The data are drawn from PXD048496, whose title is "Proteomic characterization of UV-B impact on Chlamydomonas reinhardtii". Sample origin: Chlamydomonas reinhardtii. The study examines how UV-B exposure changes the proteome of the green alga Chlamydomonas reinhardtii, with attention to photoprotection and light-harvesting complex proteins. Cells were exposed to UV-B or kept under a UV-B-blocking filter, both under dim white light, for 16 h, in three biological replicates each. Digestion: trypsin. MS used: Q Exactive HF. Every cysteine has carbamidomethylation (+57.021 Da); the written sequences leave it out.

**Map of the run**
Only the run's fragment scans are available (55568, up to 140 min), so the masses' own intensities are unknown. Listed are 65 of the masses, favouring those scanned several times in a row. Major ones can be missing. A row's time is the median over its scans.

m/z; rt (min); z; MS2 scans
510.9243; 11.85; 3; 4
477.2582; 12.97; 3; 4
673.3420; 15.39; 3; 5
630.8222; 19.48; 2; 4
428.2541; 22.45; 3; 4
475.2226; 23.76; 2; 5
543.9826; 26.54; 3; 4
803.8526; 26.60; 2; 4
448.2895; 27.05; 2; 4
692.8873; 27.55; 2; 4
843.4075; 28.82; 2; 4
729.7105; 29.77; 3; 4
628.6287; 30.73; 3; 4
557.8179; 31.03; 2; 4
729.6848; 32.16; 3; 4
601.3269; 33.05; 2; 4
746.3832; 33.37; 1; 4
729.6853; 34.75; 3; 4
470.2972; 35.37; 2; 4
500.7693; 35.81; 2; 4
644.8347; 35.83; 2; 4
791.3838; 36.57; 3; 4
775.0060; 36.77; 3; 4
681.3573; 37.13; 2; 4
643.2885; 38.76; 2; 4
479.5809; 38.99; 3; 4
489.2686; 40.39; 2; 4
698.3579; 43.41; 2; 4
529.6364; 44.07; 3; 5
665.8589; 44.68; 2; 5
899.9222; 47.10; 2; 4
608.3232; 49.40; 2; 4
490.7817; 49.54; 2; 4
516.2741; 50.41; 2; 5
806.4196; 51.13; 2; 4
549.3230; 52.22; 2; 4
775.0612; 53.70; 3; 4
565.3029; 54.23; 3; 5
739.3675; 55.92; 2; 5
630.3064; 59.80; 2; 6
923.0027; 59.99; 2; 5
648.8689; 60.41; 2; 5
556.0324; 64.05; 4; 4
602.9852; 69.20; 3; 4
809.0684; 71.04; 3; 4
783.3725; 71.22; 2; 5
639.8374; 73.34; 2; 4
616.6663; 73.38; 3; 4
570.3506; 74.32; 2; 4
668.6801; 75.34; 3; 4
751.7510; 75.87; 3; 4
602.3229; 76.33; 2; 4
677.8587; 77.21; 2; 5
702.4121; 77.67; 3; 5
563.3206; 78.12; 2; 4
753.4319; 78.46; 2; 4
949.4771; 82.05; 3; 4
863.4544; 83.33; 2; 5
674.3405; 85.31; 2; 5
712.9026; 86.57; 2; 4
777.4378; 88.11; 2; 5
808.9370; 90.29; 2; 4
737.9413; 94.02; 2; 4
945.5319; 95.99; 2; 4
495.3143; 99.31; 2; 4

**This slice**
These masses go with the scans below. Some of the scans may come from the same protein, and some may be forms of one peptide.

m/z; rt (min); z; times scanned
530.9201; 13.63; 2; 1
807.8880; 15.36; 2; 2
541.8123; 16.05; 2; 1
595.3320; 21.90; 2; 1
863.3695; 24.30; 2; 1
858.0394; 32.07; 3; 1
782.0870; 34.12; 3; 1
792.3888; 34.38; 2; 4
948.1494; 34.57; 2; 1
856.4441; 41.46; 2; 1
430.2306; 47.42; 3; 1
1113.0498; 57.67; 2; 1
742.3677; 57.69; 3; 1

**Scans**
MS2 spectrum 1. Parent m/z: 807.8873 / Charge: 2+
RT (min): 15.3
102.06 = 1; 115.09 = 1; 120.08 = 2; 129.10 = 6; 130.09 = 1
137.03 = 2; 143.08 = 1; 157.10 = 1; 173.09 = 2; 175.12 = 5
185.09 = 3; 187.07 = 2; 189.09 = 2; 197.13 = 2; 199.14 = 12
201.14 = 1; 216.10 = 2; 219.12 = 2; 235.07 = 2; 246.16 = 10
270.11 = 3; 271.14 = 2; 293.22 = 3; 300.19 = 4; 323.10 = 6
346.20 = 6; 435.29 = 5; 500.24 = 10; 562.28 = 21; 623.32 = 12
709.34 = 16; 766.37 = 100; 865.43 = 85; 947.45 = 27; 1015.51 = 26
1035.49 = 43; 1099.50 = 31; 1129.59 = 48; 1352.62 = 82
Sequences that fit: {"VVTSESM[Oxidation]VGFSEQAK": "99%"}
From: Vesicle-fusing ATPase (CHLRE_10g461250v5, A8I175)
Fragment matches: imm(E) (102.06), imm(F) (120.08), y1-H2O (129.10), y1-NH3 (130.09), VG internal (157.10), TS internal (189.09), b2 (199.14), SM[Oxidation] internal (235.07), b3 (300.19), y3 (346.20), y5 (562.28), y6 (709.34), y7 (766.37), y8 (865.43), b10-H2O (1035.49), y10 (1099.50), y13-CH4SO (1352.62)

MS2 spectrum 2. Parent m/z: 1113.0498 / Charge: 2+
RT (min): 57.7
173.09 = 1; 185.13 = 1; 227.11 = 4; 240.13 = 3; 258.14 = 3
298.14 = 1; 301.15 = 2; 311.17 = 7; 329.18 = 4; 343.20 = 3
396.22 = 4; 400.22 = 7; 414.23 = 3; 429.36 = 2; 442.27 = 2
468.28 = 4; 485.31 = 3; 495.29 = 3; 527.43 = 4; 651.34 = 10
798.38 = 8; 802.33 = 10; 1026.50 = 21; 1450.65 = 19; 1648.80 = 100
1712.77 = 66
Sequences that fit: {"GVTALAPEAQNFDLM[Oxidation]YNQVK": "90%"}
From: Phosphoribulokinase, chloroplastic (PRKA, P19824)
Fragment matches: TA internal (173.09), AL internal (185.13), b3-H2O (240.13), b3 (258.14), APE internal (298.14), b4-H2O (311.17), b4 (329.18), b5 (442.27), b6-H2O (495.29), y5 (651.34), y6 (798.38), y8 (1026.50), y14-CH4SO (1648.80), y14 (1712.77)

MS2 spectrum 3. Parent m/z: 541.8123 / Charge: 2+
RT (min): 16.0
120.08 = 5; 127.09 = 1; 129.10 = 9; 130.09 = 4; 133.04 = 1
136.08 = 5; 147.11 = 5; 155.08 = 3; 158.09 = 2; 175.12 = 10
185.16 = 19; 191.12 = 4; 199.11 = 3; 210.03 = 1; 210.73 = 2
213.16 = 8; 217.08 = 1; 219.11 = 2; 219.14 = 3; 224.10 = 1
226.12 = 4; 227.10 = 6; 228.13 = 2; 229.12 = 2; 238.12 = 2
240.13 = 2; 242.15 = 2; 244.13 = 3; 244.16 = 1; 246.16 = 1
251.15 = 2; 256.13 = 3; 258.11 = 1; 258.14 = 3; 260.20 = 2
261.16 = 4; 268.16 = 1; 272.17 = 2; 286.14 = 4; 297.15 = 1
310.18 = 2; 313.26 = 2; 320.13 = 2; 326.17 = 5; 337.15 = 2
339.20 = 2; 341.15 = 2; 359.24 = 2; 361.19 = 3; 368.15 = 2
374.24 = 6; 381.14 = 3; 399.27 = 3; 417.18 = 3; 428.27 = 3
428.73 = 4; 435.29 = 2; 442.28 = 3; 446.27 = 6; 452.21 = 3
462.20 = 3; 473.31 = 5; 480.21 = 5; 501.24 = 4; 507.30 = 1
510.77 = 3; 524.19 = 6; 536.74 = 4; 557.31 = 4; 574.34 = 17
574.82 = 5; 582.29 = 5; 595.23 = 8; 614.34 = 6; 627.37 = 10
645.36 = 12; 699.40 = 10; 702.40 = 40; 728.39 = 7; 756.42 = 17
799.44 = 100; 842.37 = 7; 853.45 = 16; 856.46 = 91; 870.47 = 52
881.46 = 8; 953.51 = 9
Sequences that fit: {"IVNGPEVLNK": "99%"}
From: Vesicle-fusing ATPase (CHLRE_10g461250v5, A8I175)
Fragment matches: y1-H2O (129.10), y1-NH3 (130.09), y1 (147.11), a2 (185.16), b2 (213.16), y2-NH3 (244.13), y2 (261.16), b3-NH3 (310.18), y3 (374.24), y4 (473.31), y6 (699.40), y7 (756.42), y8 (870.47)

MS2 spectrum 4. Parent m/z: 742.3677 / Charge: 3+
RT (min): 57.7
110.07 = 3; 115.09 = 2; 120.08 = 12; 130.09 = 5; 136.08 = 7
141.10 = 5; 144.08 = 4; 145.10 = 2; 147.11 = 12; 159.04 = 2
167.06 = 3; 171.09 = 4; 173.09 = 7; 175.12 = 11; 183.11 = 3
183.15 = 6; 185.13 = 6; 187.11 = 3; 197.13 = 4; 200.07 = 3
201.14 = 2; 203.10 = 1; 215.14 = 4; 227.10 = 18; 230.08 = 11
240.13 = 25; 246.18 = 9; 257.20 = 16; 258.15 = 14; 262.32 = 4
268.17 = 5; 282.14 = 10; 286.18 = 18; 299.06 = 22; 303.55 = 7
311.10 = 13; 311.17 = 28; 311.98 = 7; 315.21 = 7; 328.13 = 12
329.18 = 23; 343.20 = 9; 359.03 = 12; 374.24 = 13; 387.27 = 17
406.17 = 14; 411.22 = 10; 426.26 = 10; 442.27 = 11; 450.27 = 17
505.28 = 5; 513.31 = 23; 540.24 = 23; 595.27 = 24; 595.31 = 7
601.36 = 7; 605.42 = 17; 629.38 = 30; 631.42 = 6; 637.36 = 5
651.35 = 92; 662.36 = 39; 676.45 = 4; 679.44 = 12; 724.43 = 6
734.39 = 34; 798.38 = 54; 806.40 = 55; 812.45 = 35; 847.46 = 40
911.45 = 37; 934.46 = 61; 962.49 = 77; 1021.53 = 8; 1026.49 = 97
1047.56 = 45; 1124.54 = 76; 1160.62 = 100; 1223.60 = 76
Same neutral mass as scan 2, at another charge and at about the same time. Recurring here: scan 2's b3, b4, b5, y5, y6 and y8.
Sequences that fit: {"GVTALAPEAQNFDLM[Oxidation]YNQVK": "99%"}
From: Phosphoribulokinase, chloroplastic (PRKA, P19824)
Fragment matches: imm(F) (120.08), y1-NH3 (130.09), imm(Y) (136.08), y1 (147.11), b3-H2O (240.13), y2 (246.18), b3 (258.15), TAL-H2O internal (268.17), TAL internal (286.18), b4-H2O (311.17), b4 (329.18), y3 (374.24), YNQ internal (406.17), b5 (442.27), b6 (513.31), PEAQN internal (540.24), y5 (651.35), y6 (798.38), y8-CH4SO (962.49), y8 (1026.49), y10-CH4SO (1223.60)

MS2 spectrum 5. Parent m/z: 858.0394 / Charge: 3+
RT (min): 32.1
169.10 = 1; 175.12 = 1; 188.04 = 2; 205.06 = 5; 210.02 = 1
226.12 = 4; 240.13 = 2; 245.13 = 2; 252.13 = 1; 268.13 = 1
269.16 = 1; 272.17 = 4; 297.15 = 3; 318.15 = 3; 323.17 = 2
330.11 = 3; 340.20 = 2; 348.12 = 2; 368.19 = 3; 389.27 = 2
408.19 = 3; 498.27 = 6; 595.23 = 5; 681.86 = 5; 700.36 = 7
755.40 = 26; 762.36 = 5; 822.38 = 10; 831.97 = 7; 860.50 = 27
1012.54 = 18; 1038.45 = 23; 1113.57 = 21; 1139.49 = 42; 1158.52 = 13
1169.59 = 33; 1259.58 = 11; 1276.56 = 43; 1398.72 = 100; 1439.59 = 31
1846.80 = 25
Sequences that fit: {"AGPAAADGDPFYYHTTDMSTEQAR": "90%"}
From: AAA+ ATPase domain-containing protein (CHLRE_07g352350v5, A0A2K3DLF7)
Fragment matches: y1 (175.12), b3 (226.12), PAA internal (240.13), y4++ (252.13), a4 (269.16), b4 (297.15), a5 (340.20), b5 (368.19), PFY internal (408.19), y7 (822.38), y9 (1038.45), y10 (1139.49), y11 (1276.56), y15 (1846.80)
Another precursor seems to contribute: GM[Oxidation]LPSTTSAVGSLPEPR, charge 2, m/z 858.43; its peaks: b2 (205.06), y2 (272.17), b3 (318.15), y4 (498.27), y7 (755.40), y10 (1012.54), y14 (1398.72)

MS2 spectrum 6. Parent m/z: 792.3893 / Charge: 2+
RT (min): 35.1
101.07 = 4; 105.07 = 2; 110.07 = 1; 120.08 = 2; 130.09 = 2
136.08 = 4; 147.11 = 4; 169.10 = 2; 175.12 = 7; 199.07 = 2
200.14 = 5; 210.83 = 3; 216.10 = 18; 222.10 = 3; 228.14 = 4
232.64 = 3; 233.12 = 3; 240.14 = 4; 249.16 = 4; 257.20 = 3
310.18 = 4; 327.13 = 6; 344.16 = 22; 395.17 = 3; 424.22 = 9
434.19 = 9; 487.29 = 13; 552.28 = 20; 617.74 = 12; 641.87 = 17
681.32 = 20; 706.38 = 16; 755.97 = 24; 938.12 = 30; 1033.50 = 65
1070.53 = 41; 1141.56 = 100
Sequences that fit: {"SQQVAFELEGANYK": "99%"}
From: Vesicle-fusing ATPase (CHLRE_10g461250v5, A8I175)
Fragment matches: imm(Q) (101.07), imm(F) (120.08), y1-NH3 (130.09), imm(Y) (136.08), y1 (147.11), b2-NH3 (199.07), QV-CO internal (200.14), b2 (216.10), QV internal (228.14), y2 (310.18), b3-NH3 (327.13), b3 (344.16), y3 (424.22), y5 (552.28), y6 (681.32), y9 (1070.53), y10 (1141.56)

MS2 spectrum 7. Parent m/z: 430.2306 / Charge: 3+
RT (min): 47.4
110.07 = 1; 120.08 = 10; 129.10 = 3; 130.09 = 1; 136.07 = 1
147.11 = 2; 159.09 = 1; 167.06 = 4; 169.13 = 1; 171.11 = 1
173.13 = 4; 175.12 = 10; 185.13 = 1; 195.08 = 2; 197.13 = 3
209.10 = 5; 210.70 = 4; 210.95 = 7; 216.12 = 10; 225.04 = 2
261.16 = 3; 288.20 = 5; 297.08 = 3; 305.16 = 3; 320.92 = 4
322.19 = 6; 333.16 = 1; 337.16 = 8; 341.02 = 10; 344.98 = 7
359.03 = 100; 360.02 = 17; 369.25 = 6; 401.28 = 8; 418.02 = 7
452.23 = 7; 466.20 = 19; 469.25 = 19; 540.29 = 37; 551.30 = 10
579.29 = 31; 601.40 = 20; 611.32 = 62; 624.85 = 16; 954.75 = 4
Sequences that fit: {"AHQELVAAFFR": "99%"}
From: Protein arginine N-methyltransferase (CHLRE_03g176550v5, A0A2K3DXG2)
Fragment matches: imm(H) (110.07), imm(F) (120.08), VA internal (171.11), y1 (175.12), b2 (209.10), y2-NH3 (305.16), y2 (322.19), b3 (337.16), y3-NH3 (452.23), b4 (466.20), y3 (469.25), y4 (540.29), b5 (579.29), y5 (611.32)

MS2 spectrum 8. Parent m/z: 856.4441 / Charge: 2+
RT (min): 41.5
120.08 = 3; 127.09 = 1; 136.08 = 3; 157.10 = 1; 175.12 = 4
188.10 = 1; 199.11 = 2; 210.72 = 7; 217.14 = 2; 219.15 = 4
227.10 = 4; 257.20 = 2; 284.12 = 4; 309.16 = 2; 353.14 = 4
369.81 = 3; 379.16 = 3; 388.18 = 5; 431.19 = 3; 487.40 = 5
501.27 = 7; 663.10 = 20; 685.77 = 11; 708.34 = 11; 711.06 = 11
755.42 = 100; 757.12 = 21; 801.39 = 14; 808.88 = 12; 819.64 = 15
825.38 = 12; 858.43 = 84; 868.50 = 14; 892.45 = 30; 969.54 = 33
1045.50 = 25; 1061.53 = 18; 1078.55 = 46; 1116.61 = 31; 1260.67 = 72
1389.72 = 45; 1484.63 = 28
Sequences that fit: {"GPAPEGSFTLPNAVAQR": "90%"}
From: Uncharacterized protein (CHLRE_11g467708v5, A0A2K3D7R9)
Fragment matches: imm(F) (120.08), a2 (127.09), y1 (175.12), PE-CO internal (199.11), PE internal (227.10), PEG internal (284.12), y7 (755.42), y8 (868.50), y9 (969.54), y10 (1116.61), y12 (1260.67), y13 (1389.72)

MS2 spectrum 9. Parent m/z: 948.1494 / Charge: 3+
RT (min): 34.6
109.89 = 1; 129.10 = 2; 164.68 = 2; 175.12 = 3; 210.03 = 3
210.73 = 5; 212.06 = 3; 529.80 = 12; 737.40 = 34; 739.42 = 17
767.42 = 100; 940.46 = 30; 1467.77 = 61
Sequences that fit: {"RQTAAPAAPPPPPPAAPADVDDGFVASTR with an M+2 precursor": "60%"}
From: Uncharacterized protein (CHLRE_12g507550v5, A0A2K3D2U2), if the peptide is right
Fragment matches: y1 (175.12), b11++ (529.80), y7 (737.40), b8 (767.42), y19++ (940.46)

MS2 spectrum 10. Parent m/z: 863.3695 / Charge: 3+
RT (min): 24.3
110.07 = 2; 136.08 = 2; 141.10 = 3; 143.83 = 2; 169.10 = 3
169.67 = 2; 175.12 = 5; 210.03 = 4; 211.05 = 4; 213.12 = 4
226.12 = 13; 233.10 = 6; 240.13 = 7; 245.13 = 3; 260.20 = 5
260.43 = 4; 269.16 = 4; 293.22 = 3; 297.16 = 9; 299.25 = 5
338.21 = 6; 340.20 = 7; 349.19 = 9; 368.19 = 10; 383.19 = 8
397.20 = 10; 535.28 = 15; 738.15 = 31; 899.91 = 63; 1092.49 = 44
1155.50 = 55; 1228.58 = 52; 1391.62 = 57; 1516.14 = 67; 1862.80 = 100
Against scan 5, the neutral mass is about 15.99 Da heavier. The peaks in common include that scan's b3, b4, b5 and y1. Shifted by that mass: scan 5's y10 to 1155.50, y15 to 1862.80.
Sequences that fit: {"AGPAAADGDPFYYHTTDM[Oxidation]STEQAR": "90%"}
From: AAA+ ATPase domain-containing protein (CHLRE_07g352350v5, A0A2K3DLF7)
Fragment matches: imm(H) (110.07), imm(Y) (136.08), y1 (175.12), b3 (226.12), PAA internal (240.13), a4 (269.16), b4 (297.16), a5 (340.20), b5 (368.19), y10 (1155.50), y12-CH4SO (1391.62), y15 (1862.80)

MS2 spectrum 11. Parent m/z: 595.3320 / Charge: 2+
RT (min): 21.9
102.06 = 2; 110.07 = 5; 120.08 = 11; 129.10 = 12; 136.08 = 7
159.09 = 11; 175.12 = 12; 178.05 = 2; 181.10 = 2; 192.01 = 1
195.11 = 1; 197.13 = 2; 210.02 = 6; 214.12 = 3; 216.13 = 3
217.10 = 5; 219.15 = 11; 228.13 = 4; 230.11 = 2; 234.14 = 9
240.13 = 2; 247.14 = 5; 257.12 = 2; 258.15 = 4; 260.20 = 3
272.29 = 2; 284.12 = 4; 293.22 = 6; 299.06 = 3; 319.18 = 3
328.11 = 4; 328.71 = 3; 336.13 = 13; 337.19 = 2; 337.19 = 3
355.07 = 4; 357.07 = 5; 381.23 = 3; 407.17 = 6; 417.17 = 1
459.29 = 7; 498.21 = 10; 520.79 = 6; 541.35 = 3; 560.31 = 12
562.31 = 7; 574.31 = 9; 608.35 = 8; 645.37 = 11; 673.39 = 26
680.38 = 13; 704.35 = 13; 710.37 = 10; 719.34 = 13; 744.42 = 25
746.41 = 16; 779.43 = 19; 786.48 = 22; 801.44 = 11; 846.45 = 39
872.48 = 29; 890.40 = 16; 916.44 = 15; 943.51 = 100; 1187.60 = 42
Sequences that fit: {"VFAGAVADGGVVK": "90%"}
From: Aminoacyl-transfer RNA synthetases class-II family profile domain-containing protein (CHLRE_09g390986v5, A0A2K3DE58)
Fragment matches: imm(F) (120.08), y1-H2O (129.10), GGV internal (214.12), a2 (219.15), GAV internal (228.13), b2 (247.14), y5 (459.29), y6 (574.31), y8 (744.42), y10 (872.48), y11 (943.51)

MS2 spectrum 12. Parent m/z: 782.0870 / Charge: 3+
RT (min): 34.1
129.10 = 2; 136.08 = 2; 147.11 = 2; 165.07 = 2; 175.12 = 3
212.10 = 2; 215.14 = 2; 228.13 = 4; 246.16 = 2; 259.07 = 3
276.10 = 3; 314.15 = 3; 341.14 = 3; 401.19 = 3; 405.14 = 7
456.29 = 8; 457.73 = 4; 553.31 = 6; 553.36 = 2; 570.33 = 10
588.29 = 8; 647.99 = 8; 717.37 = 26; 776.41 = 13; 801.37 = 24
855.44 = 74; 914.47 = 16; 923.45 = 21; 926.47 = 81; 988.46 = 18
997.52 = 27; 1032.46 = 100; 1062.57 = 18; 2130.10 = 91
Sequences that fit: {"LTPLRVPEAGAGGGAAAGNNNPLAR": "90%"}
From: Uncharacterized protein (CHLRE_11g467708v5, A0A2K3D7R9)
Fragment matches: y1 (175.12), NP internal (212.10), b2 (215.14), y2 (246.16), y4 (456.29), y5-NH3 (553.31), y5 (570.33), precursor-NH3+++ (776.41), y8 (855.44), y9 (926.47), y10 (997.52), y23 (2130.10)

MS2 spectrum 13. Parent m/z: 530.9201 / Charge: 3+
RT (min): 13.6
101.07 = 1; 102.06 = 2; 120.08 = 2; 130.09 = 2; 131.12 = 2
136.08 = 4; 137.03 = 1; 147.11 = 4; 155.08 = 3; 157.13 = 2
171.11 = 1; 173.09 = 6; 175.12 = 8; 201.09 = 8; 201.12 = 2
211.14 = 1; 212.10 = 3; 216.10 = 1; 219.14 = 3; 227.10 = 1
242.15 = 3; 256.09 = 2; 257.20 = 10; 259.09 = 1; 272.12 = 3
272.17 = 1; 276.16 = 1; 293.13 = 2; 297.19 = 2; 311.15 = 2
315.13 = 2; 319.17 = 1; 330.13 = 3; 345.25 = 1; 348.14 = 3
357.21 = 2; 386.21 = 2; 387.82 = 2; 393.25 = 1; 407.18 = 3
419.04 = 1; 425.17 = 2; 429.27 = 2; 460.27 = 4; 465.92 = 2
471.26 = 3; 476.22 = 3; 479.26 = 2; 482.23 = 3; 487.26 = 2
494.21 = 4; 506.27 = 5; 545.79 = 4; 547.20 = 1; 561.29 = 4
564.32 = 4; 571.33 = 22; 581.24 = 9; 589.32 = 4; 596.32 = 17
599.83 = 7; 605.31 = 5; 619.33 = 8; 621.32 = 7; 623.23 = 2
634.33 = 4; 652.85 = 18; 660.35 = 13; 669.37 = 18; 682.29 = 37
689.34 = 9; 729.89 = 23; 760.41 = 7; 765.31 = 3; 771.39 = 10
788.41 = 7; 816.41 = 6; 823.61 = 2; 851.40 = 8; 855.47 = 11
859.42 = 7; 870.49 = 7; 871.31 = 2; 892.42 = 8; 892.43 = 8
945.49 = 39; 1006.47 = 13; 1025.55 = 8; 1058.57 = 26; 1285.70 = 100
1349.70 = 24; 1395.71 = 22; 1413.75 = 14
Sequences that fit: {"AEEAAIGGPITSSGGHH": "90%"}
From: Uncharacterized protein (CHLRE_03g206450v5, A0A2K3DYZ8)
Fragment matches: imm(E) (102.06), a2 (173.09), b2 (201.09), y2 (293.13), b3 (330.13), y4 (407.18), y5 (494.21), y6 (581.24), y7 (682.29), y9 (892.43), y11 (1006.47)

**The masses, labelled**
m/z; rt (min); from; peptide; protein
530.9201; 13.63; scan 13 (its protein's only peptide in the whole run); AEEAAIGGPITSSGGHH; Uncharacterized protein (A0A2K3DYZ8) (rests on one peptide)
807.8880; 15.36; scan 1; VVTSESM[Oxidation]VGFSEQAK; Vesicle-fusing ATPase (A8I175)
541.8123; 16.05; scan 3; IVNGPEVLNK; Vesicle-fusing ATPase (A8I175)
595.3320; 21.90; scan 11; VFAGAVADGGVVK; Aminoacyl-transfer RNA synthetases class-II family profile domain-containing protein (A0A2K3DE58)
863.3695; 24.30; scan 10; AGPAAADGDPFYYHTTDM[Oxidation]STEQAR; AAA+ ATPase domain-containing protein (A0A2K3DLF7)
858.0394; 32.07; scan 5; AGPAAADGDPFYYHTTDMSTEQAR; AAA+ ATPase domain-containing protein (A0A2K3DLF7)
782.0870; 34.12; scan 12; LTPLRVPEAGAGGGAAAGNNNPLAR; Uncharacterized protein (A0A2K3D7R9)
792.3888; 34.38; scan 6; SQQVAFELEGANYK; Vesicle-fusing ATPase (A8I175)
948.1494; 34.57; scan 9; RQTAAPAAPPPPPPAAPADVDDGFVASTR with an M+2 precursor (uncertain); Uncharacterized protein (A0A2K3D2U2), if the peptide is right
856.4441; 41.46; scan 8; GPAPEGSFTLPNAVAQR; Uncharacterized protein (A0A2K3D7R9)
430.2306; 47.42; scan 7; AHQELVAAFFR; Protein arginine N-methyltransferase (A0A2K3DXG2)
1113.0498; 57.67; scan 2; GVTALAPEAQNFDLM[Oxidation]YNQVK; PRKA
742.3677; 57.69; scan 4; GVTALAPEAQNFDLM[Oxidation]YNQVK; PRKA

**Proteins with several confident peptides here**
- Scans 1, 3 and 6: 3 peptides of Vesicle-fusing ATPase (CHLRE_10g461250v5, A8I175). These scans cover residues 125-138, 266-275 and 546-560 of its 719 residues.
- Scans 8 and 12: 2 peptides of Uncharacterized protein (CHLRE_11g467708v5, A0A2K3D7R9). These scans cover residues 60-76 and 79-103 of its 318 residues.